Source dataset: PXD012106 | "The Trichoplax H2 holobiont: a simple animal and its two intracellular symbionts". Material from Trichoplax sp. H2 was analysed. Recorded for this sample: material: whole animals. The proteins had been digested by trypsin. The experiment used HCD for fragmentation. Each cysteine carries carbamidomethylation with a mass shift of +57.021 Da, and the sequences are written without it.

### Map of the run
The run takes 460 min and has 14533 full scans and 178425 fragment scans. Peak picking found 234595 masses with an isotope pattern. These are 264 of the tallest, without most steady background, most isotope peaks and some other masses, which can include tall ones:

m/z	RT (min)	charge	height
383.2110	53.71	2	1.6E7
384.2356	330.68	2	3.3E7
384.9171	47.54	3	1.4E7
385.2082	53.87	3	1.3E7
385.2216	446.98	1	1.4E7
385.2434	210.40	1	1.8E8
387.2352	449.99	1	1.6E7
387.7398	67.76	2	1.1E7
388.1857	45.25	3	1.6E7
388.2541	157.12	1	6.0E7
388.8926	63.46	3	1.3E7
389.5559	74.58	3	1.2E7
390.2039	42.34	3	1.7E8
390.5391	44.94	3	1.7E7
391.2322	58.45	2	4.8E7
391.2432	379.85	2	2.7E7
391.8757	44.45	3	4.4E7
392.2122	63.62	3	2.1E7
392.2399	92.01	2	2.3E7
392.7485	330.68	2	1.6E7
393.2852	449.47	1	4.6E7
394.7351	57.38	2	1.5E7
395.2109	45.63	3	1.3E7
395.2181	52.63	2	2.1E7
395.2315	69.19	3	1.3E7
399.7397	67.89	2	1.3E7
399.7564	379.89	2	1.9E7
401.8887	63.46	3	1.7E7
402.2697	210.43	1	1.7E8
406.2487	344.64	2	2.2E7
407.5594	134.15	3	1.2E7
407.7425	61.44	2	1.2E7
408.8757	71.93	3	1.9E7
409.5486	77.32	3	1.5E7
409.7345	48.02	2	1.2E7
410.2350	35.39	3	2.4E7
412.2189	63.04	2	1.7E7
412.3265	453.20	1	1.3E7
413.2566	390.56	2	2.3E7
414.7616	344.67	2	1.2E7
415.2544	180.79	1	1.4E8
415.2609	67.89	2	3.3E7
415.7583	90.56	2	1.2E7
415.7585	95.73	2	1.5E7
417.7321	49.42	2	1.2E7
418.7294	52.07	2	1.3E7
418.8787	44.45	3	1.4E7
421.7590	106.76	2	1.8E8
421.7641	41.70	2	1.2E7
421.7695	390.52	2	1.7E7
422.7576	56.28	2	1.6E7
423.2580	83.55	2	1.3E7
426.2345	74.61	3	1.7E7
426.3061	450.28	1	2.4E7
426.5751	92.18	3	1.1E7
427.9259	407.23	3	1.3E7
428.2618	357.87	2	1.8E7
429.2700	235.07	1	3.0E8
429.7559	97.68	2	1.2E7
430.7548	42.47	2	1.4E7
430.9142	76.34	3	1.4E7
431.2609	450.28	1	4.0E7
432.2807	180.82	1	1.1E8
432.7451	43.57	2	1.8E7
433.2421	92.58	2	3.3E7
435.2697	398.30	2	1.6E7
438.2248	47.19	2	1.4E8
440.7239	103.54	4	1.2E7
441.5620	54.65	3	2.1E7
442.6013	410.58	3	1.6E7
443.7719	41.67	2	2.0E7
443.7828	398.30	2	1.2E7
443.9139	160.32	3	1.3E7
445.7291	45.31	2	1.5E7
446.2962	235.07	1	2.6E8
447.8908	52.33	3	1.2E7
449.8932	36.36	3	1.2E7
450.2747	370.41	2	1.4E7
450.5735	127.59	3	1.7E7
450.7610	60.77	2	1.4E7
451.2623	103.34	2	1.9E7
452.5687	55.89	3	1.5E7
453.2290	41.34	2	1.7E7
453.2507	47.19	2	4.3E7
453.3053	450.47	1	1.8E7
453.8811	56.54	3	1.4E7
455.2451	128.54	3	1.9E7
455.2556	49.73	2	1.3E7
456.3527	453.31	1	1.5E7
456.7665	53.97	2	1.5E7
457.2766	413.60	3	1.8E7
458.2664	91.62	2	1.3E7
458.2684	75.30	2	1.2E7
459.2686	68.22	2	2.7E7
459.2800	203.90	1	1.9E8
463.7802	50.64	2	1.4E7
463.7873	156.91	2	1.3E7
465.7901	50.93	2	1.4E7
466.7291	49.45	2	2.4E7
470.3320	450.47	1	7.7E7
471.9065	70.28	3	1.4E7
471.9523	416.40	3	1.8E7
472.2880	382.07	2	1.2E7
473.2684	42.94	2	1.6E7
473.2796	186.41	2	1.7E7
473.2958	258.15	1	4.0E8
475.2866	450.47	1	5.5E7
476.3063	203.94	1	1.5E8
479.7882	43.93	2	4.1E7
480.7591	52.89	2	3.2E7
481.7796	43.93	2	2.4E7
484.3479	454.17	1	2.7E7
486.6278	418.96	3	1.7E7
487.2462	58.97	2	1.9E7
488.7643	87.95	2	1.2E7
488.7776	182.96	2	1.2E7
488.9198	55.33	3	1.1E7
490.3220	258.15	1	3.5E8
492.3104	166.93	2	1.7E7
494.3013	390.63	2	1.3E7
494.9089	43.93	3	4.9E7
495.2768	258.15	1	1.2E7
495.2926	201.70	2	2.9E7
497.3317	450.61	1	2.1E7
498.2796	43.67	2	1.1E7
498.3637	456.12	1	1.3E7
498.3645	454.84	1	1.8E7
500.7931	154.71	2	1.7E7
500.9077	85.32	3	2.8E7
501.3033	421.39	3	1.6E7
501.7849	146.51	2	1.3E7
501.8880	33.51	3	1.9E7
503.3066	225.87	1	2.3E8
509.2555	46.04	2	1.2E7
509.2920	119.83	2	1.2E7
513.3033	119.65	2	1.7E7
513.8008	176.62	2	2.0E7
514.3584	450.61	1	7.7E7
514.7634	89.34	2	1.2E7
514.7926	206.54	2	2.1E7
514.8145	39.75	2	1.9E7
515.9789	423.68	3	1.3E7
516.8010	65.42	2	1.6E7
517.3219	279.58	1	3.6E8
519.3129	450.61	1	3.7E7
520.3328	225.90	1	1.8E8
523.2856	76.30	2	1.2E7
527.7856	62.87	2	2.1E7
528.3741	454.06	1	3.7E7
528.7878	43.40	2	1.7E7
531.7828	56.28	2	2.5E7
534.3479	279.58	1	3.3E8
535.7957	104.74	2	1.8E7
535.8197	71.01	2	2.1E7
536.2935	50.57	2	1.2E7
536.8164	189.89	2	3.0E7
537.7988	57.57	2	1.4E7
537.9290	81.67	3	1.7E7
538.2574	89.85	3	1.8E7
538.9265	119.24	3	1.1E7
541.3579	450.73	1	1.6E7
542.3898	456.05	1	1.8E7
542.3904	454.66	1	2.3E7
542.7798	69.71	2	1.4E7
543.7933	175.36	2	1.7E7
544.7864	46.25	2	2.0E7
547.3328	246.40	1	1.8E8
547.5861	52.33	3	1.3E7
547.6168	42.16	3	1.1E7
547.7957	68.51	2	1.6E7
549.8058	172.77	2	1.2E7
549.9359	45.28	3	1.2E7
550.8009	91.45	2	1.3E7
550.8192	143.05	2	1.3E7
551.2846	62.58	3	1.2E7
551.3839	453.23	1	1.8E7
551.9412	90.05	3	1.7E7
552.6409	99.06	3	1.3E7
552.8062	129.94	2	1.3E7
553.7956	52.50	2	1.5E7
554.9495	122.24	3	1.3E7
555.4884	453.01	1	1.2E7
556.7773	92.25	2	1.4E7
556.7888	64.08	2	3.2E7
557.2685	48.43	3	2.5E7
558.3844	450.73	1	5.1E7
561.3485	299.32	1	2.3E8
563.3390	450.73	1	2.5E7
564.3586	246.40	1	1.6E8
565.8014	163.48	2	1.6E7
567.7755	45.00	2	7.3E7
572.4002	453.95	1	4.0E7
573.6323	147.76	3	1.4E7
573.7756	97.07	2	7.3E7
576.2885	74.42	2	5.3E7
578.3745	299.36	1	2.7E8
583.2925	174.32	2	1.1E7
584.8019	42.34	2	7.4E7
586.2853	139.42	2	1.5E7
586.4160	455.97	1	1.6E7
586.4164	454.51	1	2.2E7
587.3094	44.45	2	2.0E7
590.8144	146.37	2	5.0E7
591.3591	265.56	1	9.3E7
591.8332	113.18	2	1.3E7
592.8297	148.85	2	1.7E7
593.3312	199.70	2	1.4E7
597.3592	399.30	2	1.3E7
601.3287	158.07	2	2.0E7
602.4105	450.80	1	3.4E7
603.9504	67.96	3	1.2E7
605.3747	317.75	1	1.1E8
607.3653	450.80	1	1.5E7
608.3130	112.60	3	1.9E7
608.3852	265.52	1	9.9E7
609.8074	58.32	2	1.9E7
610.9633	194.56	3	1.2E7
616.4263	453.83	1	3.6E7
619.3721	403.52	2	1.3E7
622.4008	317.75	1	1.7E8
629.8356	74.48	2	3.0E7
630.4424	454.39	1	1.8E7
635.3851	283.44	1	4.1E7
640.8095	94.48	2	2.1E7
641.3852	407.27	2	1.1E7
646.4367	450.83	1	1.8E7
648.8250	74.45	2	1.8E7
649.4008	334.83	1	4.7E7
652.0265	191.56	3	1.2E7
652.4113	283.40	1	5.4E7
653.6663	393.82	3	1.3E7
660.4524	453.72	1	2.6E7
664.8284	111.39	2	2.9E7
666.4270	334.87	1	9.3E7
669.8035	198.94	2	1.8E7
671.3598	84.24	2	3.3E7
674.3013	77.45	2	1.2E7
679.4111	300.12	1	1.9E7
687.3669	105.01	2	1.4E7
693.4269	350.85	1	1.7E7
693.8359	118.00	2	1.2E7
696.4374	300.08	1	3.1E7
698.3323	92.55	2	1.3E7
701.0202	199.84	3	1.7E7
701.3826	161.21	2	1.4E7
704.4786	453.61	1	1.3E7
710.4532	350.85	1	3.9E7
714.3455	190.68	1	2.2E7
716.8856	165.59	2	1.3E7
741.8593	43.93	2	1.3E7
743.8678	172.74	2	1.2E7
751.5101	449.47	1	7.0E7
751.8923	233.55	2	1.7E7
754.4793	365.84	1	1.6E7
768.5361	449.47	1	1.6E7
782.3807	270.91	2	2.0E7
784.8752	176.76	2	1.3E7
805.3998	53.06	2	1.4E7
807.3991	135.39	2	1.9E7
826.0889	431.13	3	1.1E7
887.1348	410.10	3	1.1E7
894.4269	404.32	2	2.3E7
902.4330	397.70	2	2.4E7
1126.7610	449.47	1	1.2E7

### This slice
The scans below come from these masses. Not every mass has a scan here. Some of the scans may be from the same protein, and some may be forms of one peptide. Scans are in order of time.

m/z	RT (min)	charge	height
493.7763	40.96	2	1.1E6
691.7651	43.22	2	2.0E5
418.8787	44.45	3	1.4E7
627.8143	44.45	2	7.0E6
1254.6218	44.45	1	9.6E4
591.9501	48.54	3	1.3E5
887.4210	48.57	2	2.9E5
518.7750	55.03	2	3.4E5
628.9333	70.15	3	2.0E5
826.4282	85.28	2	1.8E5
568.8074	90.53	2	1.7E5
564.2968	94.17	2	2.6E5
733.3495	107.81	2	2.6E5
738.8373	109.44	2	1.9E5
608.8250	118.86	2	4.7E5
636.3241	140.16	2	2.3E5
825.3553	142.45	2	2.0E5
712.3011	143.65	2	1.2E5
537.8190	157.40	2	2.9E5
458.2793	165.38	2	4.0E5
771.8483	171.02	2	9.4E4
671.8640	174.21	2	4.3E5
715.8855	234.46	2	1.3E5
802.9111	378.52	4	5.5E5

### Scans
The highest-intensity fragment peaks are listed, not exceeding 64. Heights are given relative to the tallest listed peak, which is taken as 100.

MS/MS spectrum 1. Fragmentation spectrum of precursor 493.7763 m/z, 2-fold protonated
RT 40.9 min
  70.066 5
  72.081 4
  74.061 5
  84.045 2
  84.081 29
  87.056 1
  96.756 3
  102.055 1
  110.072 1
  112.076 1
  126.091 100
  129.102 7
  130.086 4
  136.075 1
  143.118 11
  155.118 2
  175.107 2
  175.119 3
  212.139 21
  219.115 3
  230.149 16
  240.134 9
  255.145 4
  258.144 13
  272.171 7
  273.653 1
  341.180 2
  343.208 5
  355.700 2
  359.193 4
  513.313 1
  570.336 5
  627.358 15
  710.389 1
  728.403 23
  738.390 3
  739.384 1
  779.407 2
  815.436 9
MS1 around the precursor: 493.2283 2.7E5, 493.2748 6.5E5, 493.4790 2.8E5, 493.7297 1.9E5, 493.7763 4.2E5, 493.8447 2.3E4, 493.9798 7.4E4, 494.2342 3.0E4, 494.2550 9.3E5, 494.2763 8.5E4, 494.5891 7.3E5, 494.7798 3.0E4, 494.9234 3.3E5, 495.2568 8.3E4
Likeliest peptide: TKM(ox)PIPQR
ID confidence: high, 85%
Source protein: Wolframin (TRIADDRAFT_58543, B3S2Z8, Trichoplax adhaerens)
What each peak is: 84.081 is imm K-NH3; 212.139 is b2-H2O; 230.149 is b2; 74.061 is a1; 70.066 is imm P; 175.119 is y1; 84.045 is imm Q-NH3; 513.313 is y4

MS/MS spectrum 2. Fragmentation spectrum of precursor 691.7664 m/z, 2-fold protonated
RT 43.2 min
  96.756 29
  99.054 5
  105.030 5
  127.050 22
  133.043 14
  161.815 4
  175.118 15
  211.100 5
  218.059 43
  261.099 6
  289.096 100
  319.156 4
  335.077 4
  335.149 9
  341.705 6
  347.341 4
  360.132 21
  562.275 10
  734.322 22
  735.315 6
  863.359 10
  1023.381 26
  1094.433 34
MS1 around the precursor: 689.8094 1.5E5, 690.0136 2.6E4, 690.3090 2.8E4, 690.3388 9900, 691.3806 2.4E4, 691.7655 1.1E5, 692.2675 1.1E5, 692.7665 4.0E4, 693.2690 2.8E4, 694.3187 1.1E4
Likeliest peptide: CGAACEGDQVCR
ID confidence: very high, 99%
Source protein: Uncharacterized protein (TRIADDRAFT_57624, B3RZZ1, Trichoplax adhaerens)
What each peak is: 289.096 is b3; 218.059 is b2; 1094.433 is y9; 734.322 is y6; 360.132 is b4; 175.118 is y1; 133.043 is a1; 562.275 is y4; 863.359 is y7; 335.149 is y2; 261.099 is a3

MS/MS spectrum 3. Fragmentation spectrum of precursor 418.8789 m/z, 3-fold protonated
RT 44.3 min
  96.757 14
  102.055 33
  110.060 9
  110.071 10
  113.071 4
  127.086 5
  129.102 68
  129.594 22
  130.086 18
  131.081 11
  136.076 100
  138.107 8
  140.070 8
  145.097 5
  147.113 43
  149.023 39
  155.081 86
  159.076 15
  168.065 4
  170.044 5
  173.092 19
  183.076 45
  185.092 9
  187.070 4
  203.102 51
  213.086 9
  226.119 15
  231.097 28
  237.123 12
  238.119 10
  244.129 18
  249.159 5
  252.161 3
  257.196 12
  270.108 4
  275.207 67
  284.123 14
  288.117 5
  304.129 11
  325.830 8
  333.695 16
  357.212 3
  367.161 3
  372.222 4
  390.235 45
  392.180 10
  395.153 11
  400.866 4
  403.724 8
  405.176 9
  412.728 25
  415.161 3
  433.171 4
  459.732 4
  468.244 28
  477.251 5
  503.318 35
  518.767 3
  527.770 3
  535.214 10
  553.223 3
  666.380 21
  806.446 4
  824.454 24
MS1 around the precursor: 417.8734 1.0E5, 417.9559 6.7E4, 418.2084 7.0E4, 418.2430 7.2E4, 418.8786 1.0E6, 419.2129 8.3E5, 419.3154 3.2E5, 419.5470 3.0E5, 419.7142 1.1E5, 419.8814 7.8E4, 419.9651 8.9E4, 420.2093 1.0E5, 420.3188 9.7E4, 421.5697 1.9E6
Likeliest peptide: EATEGTYIDKK
ID confidence: very high, 99%
Source protein: Small ribosomal subunit protein uS17 (TRIADDRAFT_38115, B3S5R7, Trichoplax adhaerens)
What each peak is: 136.076 is imm Y; 129.102 is y1-H2O; 275.207 is y2; 203.102 is internal TE-CO; 183.076 is b2-H2O; 390.235 is y3; 147.113 is y1; 503.318 is y4; 102.055 is a1; 231.097 is internal TE; 468.244 is y8-H2O++; 412.728 is y7++; 824.454 is y7; 129.594 is y2-NH3++; 666.380 is y5; 173.092 is a2; 130.086 is y1-NH3; 244.129 is internal DK; 333.695 is y5++; 159.076 is internal GT; 284.123 is b3-H2O; 257.196 is y2-H2O; 131.081 is internal GT-CO; 392.180 is internal YID; 213.086 is internal TE-H2O; 403.724 is y7-H2O++; 138.107 is y2++; 477.251 is y8++; 288.117 is internal TEG; 372.222 is y3-H2O; 187.070 is internal EG; 270.108 is internal TEG-H2O; 806.446 is y7-H2O; 527.770 is y9++; 252.161 is y4++; 518.767 is y9-H2O++; 357.212 is internal IDK

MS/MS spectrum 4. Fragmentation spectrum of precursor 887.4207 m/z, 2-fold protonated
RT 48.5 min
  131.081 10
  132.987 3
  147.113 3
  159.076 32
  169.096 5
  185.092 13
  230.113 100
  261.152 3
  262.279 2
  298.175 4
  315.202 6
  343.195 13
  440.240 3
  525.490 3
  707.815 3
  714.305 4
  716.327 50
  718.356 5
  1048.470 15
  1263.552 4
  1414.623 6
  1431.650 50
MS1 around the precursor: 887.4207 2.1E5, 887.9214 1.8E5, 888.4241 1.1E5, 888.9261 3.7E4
Likeliest peptide: SAALPASQSQDSQQNNK
ID confidence: very high, 99%
Source protein: FHA domain-containing protein (TRIADDRAFT_53967, B3RMJ2, Trichoplax adhaerens)
What each peak is: 230.113 is b3; 716.327 is y13++; 1431.650 is y13; 159.076 is b2; 1048.470 is y9; 343.195 is b4; 131.081 is a2; 1414.623 is y13-NH3; 315.202 is a4; 169.096 is internal PA; 718.356 is y6; 1263.552 is y11; 707.815 is y13-NH3++; 147.113 is y1; 261.152 is y2

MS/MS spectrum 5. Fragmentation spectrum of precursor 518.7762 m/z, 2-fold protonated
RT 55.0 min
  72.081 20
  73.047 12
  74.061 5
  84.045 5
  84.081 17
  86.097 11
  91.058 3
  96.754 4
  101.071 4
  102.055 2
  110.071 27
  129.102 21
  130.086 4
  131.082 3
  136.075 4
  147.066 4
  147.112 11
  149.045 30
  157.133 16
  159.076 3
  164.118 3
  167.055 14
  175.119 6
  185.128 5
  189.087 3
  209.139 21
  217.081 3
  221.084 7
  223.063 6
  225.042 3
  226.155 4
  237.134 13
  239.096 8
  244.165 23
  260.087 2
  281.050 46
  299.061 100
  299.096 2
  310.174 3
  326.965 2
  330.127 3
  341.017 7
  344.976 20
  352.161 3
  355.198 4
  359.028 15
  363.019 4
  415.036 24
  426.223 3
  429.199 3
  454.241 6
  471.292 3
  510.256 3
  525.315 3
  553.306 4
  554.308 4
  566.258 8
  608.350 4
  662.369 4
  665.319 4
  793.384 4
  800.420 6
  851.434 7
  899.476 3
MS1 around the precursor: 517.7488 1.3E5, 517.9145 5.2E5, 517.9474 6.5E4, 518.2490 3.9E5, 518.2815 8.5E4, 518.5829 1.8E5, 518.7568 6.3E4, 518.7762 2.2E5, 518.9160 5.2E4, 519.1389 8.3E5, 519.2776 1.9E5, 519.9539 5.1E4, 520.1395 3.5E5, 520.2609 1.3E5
Likeliest peptide: HVDVDVQPK
ID confidence: very high, 99%
Source protein: Uncharacterized protein (TRIADDRAFT_57624, B3RZZ1, Trichoplax adhaerens)
What each peak is: 110.071 is imm H; 244.165 is y2; 129.102 is y1-H2O; 209.139 is a2; 72.081 is imm V; 84.081 is imm K-NH3; 237.134 is b2; 147.112 is y1; 566.258 is b5; 800.420 is y7; 84.045 is imm Q-NH3; 101.071 is imm Q; 355.198 is y3-NH3; 226.155 is y2-H2O; 130.086 is y1-NH3; 665.319 is b6; 793.384 is b7; 510.256 is prec-NH3++; 899.476 is y8; 352.161 is b3; 471.292 is y4; 330.127 is internal DVD; 429.199 is internal VDVD

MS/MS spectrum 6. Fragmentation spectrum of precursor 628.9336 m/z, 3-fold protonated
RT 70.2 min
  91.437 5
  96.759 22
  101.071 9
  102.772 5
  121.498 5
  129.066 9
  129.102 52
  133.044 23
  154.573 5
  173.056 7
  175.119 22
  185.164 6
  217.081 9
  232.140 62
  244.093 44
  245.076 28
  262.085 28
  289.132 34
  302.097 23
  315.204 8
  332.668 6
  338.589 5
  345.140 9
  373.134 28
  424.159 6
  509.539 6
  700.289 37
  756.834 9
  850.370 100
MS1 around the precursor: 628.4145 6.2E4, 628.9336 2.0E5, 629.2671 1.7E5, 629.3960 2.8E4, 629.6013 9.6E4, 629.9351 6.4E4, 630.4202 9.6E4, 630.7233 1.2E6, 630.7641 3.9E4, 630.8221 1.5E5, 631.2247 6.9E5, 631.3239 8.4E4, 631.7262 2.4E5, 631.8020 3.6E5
Likeliest peptide: AGDEICTCKPGYEGDGR
ID confidence: high, 90%
Source protein: Nidogen-1 (TRIADDRAFT_57765, B3S0C6, Trichoplax adhaerens)
What each peak is: 850.370 is y8; 232.140 is y2; 244.093 is b3; 700.289 is y12++; 289.132 is internal CK; 262.085 is internal CT; 245.076 is internal DE; 373.134 is b4; 302.097 is internal GDE; 133.044 is imm C(cam); 175.119 is y1; 101.071 is a2; 756.834 is y13++; 217.081 is internal DE-CO; 345.140 is a4; 129.066 is b2; 173.056 is internal GD

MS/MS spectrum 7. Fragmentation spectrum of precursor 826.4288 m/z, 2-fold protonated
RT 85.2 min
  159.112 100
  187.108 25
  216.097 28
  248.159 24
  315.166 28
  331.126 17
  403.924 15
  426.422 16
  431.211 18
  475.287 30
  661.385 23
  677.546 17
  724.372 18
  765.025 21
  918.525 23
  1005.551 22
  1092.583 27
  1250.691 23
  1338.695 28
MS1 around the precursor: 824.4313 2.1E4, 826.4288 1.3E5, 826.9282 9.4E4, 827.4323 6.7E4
Likeliest peptide: SVQSGTSSGTVSVVQTK
ID confidence: very high, 99%
Source protein: ABI gene family member 3 (TRIADDRAFT_53937, B3RMF6, Trichoplax adhaerens)
What each peak is: 159.112 is a2; 475.287 is y4; 216.097 is internal QS; 315.166 is b3; 1092.583 is y11; 187.108 is b2; 248.159 is y2; 661.385 is y6; 918.525 is y9; 1005.551 is y10; 724.372 is y15-H2O++

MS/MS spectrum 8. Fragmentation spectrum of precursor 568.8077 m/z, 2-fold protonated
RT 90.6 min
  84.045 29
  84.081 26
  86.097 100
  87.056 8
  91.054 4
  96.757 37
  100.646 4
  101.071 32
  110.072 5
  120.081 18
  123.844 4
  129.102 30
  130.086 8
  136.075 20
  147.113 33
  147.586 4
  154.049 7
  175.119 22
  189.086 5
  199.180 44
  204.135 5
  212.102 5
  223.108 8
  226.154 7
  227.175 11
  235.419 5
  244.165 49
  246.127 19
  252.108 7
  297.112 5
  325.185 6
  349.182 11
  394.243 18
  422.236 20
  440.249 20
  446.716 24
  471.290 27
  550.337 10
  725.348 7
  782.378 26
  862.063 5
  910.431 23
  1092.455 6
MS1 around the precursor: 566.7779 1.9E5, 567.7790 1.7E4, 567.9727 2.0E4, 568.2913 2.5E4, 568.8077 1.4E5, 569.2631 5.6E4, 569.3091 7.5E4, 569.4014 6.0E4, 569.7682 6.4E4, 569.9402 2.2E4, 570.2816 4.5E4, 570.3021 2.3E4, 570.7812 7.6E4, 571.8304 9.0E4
Likeliest peptide: LIQGTFQSSR
ID confidence: very high, 99%
Source protein: Protein DIS3 homolog (TRIADDRAFT_25898, B3RYS6, Trichoplax adhaerens)
What each peak is: 86.097 is imm L/I; 199.180 is a2; 101.071 is imm Q; 84.045 is imm Q-NH3; 782.378 is y7; 446.716 is y8-H2O++; 910.431 is y8; 175.119 is y1; 120.081 is imm F; 394.243 is b4-H2O; 227.175 is b2; 349.182 is y3; 725.348 is y6

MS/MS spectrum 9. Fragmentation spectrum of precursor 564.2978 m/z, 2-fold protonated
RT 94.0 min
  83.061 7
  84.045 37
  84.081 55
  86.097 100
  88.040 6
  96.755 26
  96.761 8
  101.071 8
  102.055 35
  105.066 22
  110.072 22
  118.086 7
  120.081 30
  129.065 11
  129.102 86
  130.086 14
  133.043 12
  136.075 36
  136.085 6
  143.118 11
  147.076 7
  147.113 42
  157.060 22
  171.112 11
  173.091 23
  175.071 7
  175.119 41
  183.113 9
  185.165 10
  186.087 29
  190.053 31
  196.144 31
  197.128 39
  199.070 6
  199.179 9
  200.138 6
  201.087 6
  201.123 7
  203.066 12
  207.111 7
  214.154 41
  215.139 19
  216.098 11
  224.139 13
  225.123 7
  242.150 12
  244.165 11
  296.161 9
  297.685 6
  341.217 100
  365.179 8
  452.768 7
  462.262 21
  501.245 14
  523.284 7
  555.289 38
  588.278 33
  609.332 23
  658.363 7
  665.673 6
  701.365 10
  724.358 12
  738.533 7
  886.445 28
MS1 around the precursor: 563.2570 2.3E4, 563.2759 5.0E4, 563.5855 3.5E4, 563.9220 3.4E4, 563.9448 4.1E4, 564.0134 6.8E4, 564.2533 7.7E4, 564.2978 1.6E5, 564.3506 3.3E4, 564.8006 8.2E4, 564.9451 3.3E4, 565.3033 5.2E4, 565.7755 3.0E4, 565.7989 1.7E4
Likeliest peptide: QLANLSCPPK
ID confidence: very high, 99%
Source protein: Uncharacterized protein (TRIADDRAFT_25185, B3RWR5, Trichoplax adhaerens)
What each peak is: 341.217 is y3; 86.097 is imm L/I; 129.102 is y1-H2O; 84.081 is imm K-NH3; 147.113 is y1; 214.154 is a2; 555.289 is prec-H2O++; 84.045 is imm Q-NH3; 588.278 is y5; 886.445 is y8; 609.332 is b6-H2O; 501.245 is y4; 130.086 is y1-NH3; 224.139 is b2-H2O; 133.043 is imm C(cam); 242.150 is b2; 244.165 is y2; 701.365 is y6; 296.161 is b3-NH3; 101.071 is a1; 225.123 is b2-NH3; 523.284 is b5-NH3

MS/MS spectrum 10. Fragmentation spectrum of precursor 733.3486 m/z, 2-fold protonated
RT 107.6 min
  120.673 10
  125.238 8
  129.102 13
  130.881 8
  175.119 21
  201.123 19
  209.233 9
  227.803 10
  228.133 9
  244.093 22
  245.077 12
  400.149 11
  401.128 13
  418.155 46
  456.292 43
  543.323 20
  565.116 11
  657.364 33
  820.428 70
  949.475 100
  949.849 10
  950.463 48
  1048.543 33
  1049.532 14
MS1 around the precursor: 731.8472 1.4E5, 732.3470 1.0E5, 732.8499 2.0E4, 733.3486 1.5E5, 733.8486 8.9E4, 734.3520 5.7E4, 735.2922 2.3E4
Likeliest peptide: SSNEVEYNSPIAR
ID confidence: very high, 99%
Source protein: FHA domain-containing protein (TRIADDRAFT_53967, B3RMJ2, Trichoplax adhaerens)
What each peak is: 949.475 is y8; 820.428 is y7; 418.155 is b4; 456.292 is y4; 1048.543 is y9; 657.364 is y6; 244.093 is internal NE; 175.119 is y1; 543.323 is y5; 401.128 is b4-NH3; 400.149 is b4-H2O

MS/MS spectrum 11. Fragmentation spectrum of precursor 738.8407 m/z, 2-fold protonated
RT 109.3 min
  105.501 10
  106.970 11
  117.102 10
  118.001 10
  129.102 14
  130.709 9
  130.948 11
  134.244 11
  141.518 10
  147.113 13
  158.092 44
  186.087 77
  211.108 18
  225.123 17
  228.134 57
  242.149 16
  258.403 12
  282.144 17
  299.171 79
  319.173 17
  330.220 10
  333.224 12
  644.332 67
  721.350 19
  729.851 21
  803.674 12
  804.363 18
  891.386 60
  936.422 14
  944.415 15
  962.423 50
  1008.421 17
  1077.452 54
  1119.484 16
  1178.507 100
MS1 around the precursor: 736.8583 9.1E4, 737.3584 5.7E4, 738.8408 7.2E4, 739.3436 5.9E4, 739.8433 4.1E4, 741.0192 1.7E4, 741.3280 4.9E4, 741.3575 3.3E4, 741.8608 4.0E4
Likeliest peptide: NALTDASCPEVGSR
ID confidence: very high, 99%
Source protein: GDP-fucose pyrophosphorylase domain-containing protein (TRIADDRAFT_24800, B3RXN8, Trichoplax adhaerens)
What each peak is: 1178.507 is y11; 299.171 is b3; 186.087 is b2; 644.332 is y6; 891.386 is y8; 1077.452 is y10; 962.423 is y9; 158.092 is a2; 804.363 is y7; 319.173 is y3; 282.144 is b3-NH3; 944.415 is y9-H2O

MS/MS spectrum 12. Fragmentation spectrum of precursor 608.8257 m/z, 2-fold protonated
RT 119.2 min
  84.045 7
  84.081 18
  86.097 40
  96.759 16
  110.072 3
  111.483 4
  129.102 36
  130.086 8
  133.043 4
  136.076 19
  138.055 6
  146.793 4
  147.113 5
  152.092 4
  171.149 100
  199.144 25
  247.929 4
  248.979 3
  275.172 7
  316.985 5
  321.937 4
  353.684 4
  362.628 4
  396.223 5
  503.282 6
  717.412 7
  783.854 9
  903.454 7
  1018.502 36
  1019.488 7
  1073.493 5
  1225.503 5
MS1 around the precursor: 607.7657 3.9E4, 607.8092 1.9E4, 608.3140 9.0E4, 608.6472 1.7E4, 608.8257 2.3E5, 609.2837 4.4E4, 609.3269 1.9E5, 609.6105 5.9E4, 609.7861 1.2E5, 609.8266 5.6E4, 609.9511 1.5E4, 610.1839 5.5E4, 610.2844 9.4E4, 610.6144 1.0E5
Likeliest peptide: VVDGETIVEGAK
ID confidence: high, 90%
Source protein: Oxidized purine nucleoside triphosphate hydrolase (TRIADDRAFT_21035, B3RN39, Trichoplax adhaerens)
What each peak is: 171.149 is a2; 86.097 is imm L/I; 1018.502 is y10; 129.102 is y1-H2O; 199.144 is b2; 84.081 is imm K-NH3; 130.086 is y1-NH3; 275.172 is y3; 717.412 is y7; 84.045 is imm E-H2O; 503.282 is y5; 147.113 is y1

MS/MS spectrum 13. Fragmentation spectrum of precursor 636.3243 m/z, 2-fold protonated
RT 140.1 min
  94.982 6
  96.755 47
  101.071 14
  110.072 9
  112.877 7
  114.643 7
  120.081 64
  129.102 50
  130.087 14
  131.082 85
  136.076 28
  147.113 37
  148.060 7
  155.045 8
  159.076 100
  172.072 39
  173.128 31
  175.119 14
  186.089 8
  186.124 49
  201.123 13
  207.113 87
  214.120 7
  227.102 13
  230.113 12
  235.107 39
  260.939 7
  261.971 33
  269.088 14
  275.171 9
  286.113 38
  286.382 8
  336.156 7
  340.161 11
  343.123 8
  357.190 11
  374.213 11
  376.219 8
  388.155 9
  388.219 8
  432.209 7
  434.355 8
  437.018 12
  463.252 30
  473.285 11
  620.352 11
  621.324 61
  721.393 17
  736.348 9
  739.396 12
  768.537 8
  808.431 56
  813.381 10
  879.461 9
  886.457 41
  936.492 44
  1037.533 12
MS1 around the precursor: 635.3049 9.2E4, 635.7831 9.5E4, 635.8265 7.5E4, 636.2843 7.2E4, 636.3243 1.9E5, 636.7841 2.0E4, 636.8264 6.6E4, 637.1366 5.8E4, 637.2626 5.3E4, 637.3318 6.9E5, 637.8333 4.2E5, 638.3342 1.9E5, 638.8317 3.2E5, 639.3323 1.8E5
Likeliest peptide: SFTGASTFVAQR
ID confidence: very high, 99%
Source protein: Nidogen-1 (TRIADDRAFT_57765, B3S0C6, Trichoplax adhaerens)
What each peak is: 207.113 is a2; 120.081 is imm F; 808.431 is y7; 936.492 is y9; 235.107 is b2; 721.393 is y6; 101.071 is imm Q; 175.119 is y1; 230.113 is internal TGA; 1037.533 is y10; 620.352 is y5; 357.190 is y3-NH3; 473.285 is y4; 374.213 is y3; 879.461 is y8; 336.156 is b3
Probable co-eluting peptide: GNNVFYISTQK, charge 2, m/z 635.83; its peaks: 147.113 is y1; 172.072 is b2; 275.171 is y2; 286.113 is b3; 376.219 is y3; 463.252 is y4; 739.396 is y6

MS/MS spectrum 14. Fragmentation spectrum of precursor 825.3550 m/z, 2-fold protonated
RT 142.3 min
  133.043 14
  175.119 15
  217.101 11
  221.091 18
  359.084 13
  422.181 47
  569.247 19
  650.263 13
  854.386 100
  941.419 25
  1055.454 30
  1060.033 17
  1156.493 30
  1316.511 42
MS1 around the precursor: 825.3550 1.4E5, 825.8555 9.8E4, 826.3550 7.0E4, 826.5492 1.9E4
Likeliest peptide: YGICTNSPSTFSCR
ID confidence: very high, 99%
Source protein: Nidogen-1 (TRIADDRAFT_57765, B3S0C6, Trichoplax adhaerens)
What each peak is: 854.386 is y7; 422.181 is y3; 1316.511 is y11; 1055.454 is y9; 1156.493 is y10; 941.419 is y8; 569.247 is y4; 221.091 is b2; 175.119 is y1; 133.043 is imm C(cam); 650.263 is y11-NH3++

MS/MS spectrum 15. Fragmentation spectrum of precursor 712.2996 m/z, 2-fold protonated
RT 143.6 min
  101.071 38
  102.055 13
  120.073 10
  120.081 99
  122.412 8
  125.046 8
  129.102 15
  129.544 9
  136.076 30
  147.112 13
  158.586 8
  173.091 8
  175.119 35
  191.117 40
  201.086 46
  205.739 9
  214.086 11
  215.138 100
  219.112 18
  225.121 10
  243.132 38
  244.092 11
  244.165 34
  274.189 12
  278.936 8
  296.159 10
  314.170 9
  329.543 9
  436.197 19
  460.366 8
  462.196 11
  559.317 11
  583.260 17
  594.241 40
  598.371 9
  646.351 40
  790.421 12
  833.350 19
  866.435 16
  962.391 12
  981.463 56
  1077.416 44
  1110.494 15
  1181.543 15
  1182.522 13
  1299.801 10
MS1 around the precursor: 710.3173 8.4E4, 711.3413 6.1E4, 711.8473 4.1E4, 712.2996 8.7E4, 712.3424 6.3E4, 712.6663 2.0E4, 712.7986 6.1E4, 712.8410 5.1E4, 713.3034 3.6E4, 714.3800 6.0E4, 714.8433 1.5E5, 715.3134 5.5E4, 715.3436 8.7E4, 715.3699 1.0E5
Likeliest peptide: FAQDESYFTCR
ID confidence: very high, 99%
Source protein: Uncharacterized protein (TRIADDRAFT_57624, B3RZZ1, Trichoplax adhaerens)
What each peak is: 120.081 is imm F; 1077.416 is y8; 594.241 is y9-H2O++; 191.117 is a2; 101.071 is imm Q; 175.119 is y1; 136.076 is imm Y; 436.197 is y3; 833.350 is y6; 219.112 is b2; 583.260 is y4; 102.055 is imm E; 962.391 is y7; 462.196 is b4
Probable co-eluting peptide: ELAEDGYSGVEVR, charge 2, m/z 712.34; its peaks: 243.132 is b2; 314.170 is b3; 559.317 is y5; 646.351 is y6; 866.435 is y8; 981.463 is y9; 1110.494 is y10

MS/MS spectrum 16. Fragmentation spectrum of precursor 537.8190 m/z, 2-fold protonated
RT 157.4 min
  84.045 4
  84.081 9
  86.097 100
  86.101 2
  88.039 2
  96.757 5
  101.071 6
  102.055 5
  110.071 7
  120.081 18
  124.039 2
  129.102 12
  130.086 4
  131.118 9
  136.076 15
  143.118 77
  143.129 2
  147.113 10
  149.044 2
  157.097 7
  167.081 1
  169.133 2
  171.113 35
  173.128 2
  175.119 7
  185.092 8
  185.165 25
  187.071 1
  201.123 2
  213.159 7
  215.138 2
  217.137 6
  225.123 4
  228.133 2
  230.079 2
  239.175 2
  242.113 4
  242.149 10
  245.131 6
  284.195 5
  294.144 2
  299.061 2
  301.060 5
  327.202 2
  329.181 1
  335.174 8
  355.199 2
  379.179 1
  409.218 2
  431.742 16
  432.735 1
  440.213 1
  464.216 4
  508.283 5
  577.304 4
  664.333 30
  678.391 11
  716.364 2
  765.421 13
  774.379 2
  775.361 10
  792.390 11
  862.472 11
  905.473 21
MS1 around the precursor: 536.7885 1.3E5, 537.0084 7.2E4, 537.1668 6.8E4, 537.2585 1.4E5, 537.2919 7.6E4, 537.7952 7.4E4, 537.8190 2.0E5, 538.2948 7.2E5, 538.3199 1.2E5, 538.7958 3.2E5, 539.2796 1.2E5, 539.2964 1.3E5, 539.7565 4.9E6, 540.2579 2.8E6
Likeliest peptide: LVPSGIVYAR
ID confidence: very high, 99%
Source protein: a variant or close relative of Uncharacterized protein (TRIADDRAFT_57624, B3RZZ1, Trichoplax adhaerens)
What each peak is: 86.097 is imm L/I; 185.165 is a2; 431.742 is y8++; 136.076 is imm Y; 765.421 is y7; 678.391 is y6; 862.472 is y8; 175.119 is y1; 213.159 is b2; 508.283 is y4; 242.113 is internal PSG; 409.218 is y3; 355.199 is internal PSGI
Probable co-eluting peptide: AVLQSLEGMK, charge 2, m/z 538.29; its peaks: 147.113 is y1; 171.113 is b2; 284.195 is b3; 335.174 is y3; 464.216 is y4; 577.304 is y5; 664.333 is y6; 792.390 is y7; 905.473 is y8

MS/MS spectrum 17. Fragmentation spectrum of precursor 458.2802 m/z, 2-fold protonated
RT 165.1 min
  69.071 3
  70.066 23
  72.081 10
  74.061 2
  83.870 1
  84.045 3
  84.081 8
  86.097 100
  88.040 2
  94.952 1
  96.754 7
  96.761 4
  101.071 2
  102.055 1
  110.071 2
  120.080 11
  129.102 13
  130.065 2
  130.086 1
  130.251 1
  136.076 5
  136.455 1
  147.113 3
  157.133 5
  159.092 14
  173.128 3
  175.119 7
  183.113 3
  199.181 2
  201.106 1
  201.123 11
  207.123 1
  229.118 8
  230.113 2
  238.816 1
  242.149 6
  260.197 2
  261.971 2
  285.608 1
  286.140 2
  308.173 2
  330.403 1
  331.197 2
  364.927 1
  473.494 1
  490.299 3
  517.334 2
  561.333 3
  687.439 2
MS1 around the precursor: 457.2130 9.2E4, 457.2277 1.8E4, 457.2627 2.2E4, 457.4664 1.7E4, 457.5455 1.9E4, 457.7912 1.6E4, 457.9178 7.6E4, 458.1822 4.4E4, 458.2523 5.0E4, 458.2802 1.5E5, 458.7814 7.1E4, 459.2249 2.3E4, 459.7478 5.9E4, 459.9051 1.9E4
Likeliest peptide: IDGIASVIK
ID confidence: low, 60%
Source protein: Nidogen-1 (TRIADDRAFT_57765, B3S0C6, Trichoplax adhaerens), if the peptide is right
What each peak is: 86.097 is imm L/I; 129.102 is y1-H2O; 201.123 is a2; 72.081 is imm V; 229.118 is b2; 84.081 is imm K-NH3; 242.149 is internal GIA; 147.113 is y1; 517.334 is y5; 88.040 is imm D; 260.197 is y2; 687.439 is y7; 286.140 is b3; 130.086 is y1-NH3

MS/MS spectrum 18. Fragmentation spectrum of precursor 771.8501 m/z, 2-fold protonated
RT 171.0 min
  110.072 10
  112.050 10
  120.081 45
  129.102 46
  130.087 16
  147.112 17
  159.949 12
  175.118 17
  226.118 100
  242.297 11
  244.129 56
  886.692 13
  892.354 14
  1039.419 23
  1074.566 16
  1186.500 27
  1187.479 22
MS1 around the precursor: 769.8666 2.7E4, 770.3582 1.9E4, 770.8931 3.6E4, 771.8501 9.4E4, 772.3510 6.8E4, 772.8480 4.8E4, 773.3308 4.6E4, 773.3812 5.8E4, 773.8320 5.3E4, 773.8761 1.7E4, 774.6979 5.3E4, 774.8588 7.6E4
Likeliest peptide: GSVLFEECNCLSK
ID confidence: high, 90%
Source protein: Solute carrier organic anion transporter family member (TRIADDRAFT_1002, B3S1M5, Trichoplax adhaerens)
What each peak is: 226.118 is b3-H2O; 244.129 is b3; 129.102 is y1-H2O; 120.081 is imm F; 1186.500 is y9; 1039.419 is y8; 147.112 is y1; 130.087 is y1-NH3; 892.354 is y7-H2O

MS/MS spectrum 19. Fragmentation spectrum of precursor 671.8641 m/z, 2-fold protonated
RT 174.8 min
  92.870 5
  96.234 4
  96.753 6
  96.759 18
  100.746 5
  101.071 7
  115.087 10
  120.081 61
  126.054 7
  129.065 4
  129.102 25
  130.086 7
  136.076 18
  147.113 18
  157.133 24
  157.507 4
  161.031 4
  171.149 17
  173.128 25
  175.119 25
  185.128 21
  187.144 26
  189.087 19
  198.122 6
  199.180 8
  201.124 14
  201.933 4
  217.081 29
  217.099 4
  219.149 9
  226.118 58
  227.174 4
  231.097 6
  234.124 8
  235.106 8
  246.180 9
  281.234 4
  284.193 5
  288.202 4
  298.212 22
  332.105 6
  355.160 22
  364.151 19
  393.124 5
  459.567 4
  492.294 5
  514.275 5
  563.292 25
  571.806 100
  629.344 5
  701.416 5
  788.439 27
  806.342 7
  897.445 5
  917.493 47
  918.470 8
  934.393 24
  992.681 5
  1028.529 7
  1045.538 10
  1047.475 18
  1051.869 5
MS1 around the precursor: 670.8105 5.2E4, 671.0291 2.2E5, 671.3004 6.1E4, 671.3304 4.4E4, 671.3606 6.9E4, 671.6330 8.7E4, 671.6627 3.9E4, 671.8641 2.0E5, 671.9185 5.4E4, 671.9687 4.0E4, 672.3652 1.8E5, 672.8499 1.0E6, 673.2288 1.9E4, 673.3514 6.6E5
Likeliest peptide: LSPQESVENIVK
ID confidence: very high, 99%
Source protein: Uncharacterized protein (TRIADDRAFT_25185, B3RWR5, Trichoplax adhaerens)
What each peak is: 571.806 is y10++; 917.493 is y8; 788.439 is y7; 129.102 is y1-H2O; 173.128 is a2; 563.292 is y10-NH3++; 355.160 is internal PQE; 147.113 is y1; 201.124 is b2; 1045.538 is y9; 246.180 is y2; 101.071 is imm Q; 130.086 is y1-NH3; 1028.529 is y9-NH3; 701.416 is y6; 514.275 is y9-H2O++

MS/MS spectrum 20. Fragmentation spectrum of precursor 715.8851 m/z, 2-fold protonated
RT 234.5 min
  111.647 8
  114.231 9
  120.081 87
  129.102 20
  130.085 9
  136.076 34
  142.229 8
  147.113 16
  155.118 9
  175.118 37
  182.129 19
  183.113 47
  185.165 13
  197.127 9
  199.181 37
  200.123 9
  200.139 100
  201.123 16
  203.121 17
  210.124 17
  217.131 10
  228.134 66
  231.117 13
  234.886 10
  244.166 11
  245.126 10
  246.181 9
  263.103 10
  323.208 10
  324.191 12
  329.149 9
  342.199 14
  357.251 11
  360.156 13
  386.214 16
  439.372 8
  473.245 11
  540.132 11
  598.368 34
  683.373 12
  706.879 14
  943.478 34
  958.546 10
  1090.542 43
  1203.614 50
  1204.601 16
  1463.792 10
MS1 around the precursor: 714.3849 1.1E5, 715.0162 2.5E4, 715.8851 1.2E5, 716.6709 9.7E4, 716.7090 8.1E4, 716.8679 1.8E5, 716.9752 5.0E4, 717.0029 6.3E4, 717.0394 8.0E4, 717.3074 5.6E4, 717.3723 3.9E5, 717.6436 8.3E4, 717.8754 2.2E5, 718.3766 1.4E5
Likeliest peptide: QVLFDTELVNPR
ID confidence: very high, 99%
Source protein: Nidogen-1 (TRIADDRAFT_57765, B3S0C6, Trichoplax adhaerens)
What each peak is: 200.139 is a2; 120.081 is imm F; 228.134 is b2; 1203.614 is y10; 1090.542 is y9; 175.118 is y1; 943.478 is y8; 598.368 is y5; 210.124 is b2-H2O; 386.214 is y3; 342.199 is internal ELV; 706.879 is prec-H2O++; 324.191 is b3-NH3; 323.208 is b3-H2O; 263.103 is internal FD

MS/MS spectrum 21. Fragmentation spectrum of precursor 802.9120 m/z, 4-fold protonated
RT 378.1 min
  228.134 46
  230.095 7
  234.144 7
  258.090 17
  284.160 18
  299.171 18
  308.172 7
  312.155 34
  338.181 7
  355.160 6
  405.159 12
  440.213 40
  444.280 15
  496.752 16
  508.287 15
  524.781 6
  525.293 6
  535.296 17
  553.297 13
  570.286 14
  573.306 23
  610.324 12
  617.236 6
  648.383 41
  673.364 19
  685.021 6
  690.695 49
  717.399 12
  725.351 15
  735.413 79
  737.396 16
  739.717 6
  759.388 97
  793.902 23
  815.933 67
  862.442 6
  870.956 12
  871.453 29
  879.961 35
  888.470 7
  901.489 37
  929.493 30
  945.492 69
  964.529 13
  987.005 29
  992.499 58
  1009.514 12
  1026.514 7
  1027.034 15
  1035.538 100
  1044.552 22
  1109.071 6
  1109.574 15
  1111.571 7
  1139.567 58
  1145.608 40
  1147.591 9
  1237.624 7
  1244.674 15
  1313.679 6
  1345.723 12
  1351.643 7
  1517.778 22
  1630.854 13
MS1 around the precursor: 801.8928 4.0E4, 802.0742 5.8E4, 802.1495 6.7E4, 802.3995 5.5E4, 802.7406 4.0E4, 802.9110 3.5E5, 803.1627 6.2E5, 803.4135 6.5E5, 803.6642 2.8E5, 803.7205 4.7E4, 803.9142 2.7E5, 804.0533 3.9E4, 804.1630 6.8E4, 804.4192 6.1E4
Likeliest peptide: NLAVHLSPCFPDVQLGDTVTVGQCRPLSK
ID confidence: very high, 99%
Source protein: Small ribosomal subunit protein uS17 (TRIADDRAFT_38115, B3S5R7, Trichoplax adhaerens)
What each peak is: 1035.538 is y19++; 759.388 is y14++; 735.413 is b7; 945.492 is y8; 815.933 is y15++; 992.499 is b9; 1139.567 is b10; 690.695 is y19+++; 228.134 is b2; 648.383 is b6; 440.213 is internal PDVQ; 1145.608 is y10; 879.961 is y16++; 312.155 is internal PDV; 929.493 is y17++; 987.005 is y18++; 871.453 is y7-NH3; 573.306 is y10++; 1517.778 is y14; 1044.552 is y9; 673.364 is y12++; 299.171 is b3; 535.296 is b5; 258.090 is internal PC; 496.752 is b9++; 1244.674 is y11; 1109.574 is y20++ iso1; 444.280 is y4; 570.286 is b10++; 553.297 is internal PDVQL; 1630.854 is y15; 717.399 is b7-H2O; 1345.723 is y12; 870.956 is y16-H2O++; 405.159 is internal PCF; 888.470 is y7; 230.095 is internal PC-CO; 234.144 is y2; 308.172 is internal AVH; 1351.643 is b12; 338.181 is internal HLS; 1237.624 is y22++; 1111.571 is a10; 1109.071 is y20++; 739.717 is y20+++; 617.236 is internal PCFPD

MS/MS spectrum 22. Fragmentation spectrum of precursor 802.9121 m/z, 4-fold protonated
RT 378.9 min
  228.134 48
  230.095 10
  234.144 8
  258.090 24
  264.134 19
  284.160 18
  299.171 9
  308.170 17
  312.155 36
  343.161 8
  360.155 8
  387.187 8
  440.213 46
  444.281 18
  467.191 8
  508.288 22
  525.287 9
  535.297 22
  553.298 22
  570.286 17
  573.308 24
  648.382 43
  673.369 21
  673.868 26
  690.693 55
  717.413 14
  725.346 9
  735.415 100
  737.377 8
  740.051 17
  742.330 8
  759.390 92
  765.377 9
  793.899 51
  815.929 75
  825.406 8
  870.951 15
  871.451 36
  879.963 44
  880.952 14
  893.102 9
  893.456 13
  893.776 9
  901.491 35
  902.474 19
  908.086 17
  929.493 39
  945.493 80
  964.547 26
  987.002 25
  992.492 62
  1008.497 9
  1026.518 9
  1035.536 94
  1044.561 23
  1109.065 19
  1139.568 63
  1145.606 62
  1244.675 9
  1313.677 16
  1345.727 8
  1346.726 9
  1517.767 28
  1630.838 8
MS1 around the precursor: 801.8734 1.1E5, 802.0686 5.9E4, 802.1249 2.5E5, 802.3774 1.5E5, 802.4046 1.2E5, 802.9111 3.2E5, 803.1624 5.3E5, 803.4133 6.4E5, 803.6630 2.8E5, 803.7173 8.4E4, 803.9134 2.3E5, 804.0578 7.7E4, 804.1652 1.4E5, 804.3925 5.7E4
Same precursor as scan 21. Recurring here: scan 21's y15, y15++, y16++, y17++, y18++, y19++, y19+++ and y20++.
Likeliest peptide: NLAVHLSPCFPDVQLGDTVTVGQCRPLSK
ID confidence: very high, 99%
Source protein: Small ribosomal subunit protein uS17 (TRIADDRAFT_38115, B3S5R7, Trichoplax adhaerens)
What each peak is: 735.415 is b7; 1035.536 is y19++; 759.390 is y14++; 945.493 is y8; 815.929 is y15++; 1139.568 is b10; 1145.606 is y10; 992.492 is b9; 690.693 is y19+++; 228.134 is b2; 440.213 is internal PDVQ; 879.963 is y16++; 648.382 is b6; 929.493 is y17++; 312.155 is internal PDV; 871.451 is y7-NH3; 1517.767 is y14; 673.868 is y12++ iso1; 987.002 is y18++; 573.308 is y10++; 258.090 is internal PC; 1044.561 is y9; 535.297 is b5; 553.298 is internal PDVQL; 673.369 is y12++; 1109.065 is y20++; 444.281 is y4; 570.286 is b10++; 308.170 is internal AVH; 870.951 is y16-H2O++; 717.413 is b7-H2O; 230.095 is internal PC-CO; 1026.518 is y19-H2O++; 299.171 is b3; 1346.726 is y12 iso1; 1244.675 is y11; 387.187 is internal LGDT; 360.155 is internal FPD; 234.144 is y2; 343.161 is internal DVQ; 1345.727 is y12; 1630.838 is y15; 825.406 is y22+++

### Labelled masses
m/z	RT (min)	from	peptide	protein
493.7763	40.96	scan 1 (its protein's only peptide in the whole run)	TKM(ox)PIPQR	Wolframin (B3S2Z8) (rests on one peptide)
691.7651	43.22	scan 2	CGAACEGDQVCR	Uncharacterized protein (B3RZZ1)
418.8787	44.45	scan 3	EATEGTYIDKK	Small ribosomal subunit protein uS17 (B3S5R7)
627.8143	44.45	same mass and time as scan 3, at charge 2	EATEGTYIDKK	Small ribosomal subunit protein uS17 (B3S5R7)
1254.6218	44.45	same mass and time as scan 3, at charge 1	EATEGTYIDKK	Small ribosomal subunit protein uS17 (B3S5R7)
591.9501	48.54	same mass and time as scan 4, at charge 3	SAALPASQSQDSQQNNK	FHA domain-containing protein (B3RMJ2)
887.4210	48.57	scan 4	SAALPASQSQDSQQNNK	FHA domain-containing protein (B3RMJ2)
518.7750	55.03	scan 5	HVDVDVQPK	Uncharacterized protein (B3RZZ1)
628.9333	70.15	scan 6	AGDEICTCKPGYEGDGR	Nidogen-1 (B3S0C6)
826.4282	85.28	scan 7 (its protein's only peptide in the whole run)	SVQSGTSSGTVSVVQTK	ABI gene family member 3 (B3RMF6) (rests on one peptide)
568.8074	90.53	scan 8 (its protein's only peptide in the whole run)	LIQGTFQSSR	Protein DIS3 homolog (B3RYS6) (rests on one peptide)
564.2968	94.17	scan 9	QLANLSCPPK	Uncharacterized protein (B3RWR5)
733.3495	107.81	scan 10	SSNEVEYNSPIAR	FHA domain-containing protein (B3RMJ2)
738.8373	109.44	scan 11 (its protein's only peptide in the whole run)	NALTDASCPEVGSR	GDP-fucose pyrophosphorylase domain-containing protein (B3RXN8) (rests on one peptide)
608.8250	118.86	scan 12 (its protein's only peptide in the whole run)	VVDGETIVEGAK	Oxidized purine nucleoside triphosphate hydrolase (B3RN39) (rests on one peptide)
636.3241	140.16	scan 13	SFTGASTFVAQR	Nidogen-1 (B3S0C6)
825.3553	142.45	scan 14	YGICTNSPSTFSCR	Nidogen-1 (B3S0C6)
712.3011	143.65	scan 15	FAQDESYFTCR	Uncharacterized protein (B3RZZ1)
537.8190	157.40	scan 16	LVPSGIVYAR	a variant or close relative of Uncharacterized protein (B3RZZ1)
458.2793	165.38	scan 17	IDGIASVIK (uncertain)	Nidogen-1 (B3S0C6), if the peptide is right
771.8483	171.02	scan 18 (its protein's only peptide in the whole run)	GSVLFEECNCLSK	Solute carrier organic anion transporter family member (B3S1M5) (rests on one peptide)
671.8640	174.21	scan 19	LSPQESVENIVK	Uncharacterized protein (B3RWR5)
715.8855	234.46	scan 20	QVLFDTELVNPR	Nidogen-1 (B3S0C6)
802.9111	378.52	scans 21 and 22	NLAVHLSPCFPDVQLGDTVTVGQCRPLSK	Small ribosomal subunit protein uS17 (B3S5R7)

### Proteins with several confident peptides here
- Scans 2, 5, 15 and 16: 4 peptides of Uncharacterized protein (TRIADDRAFT_57624, B3RZZ1, Trichoplax adhaerens) or of its close relatives.
- Scans 3, 21 and 22: 2 peptides of Small ribosomal subunit protein uS17 (TRIADDRAFT_38115, B3S5R7, Trichoplax adhaerens). These scans cover residues 45-55 and 104-132 of its 154 residues.
- Scans 4 and 10: 2 peptides of FHA domain-containing protein (TRIADDRAFT_53967, B3RMJ2, Trichoplax adhaerens). These scans cover residues 38-50 and 162-178 of its 224 residues.
- Scans 6, 13, 14 and 20: 4 peptides of Nidogen-1 (TRIADDRAFT_57765, B3S0C6, Trichoplax adhaerens). These scans cover residues 100-111, 658-674, 780-793 and 952-963 of its 1140 residues. Scan 17 may belong here too.
- Scans 9 and 19: 2 peptides of Uncharacterized protein (TRIADDRAFT_25185, B3RWR5, Trichoplax adhaerens). These scans cover residues 24-33 and 213-224 of its 247 residues.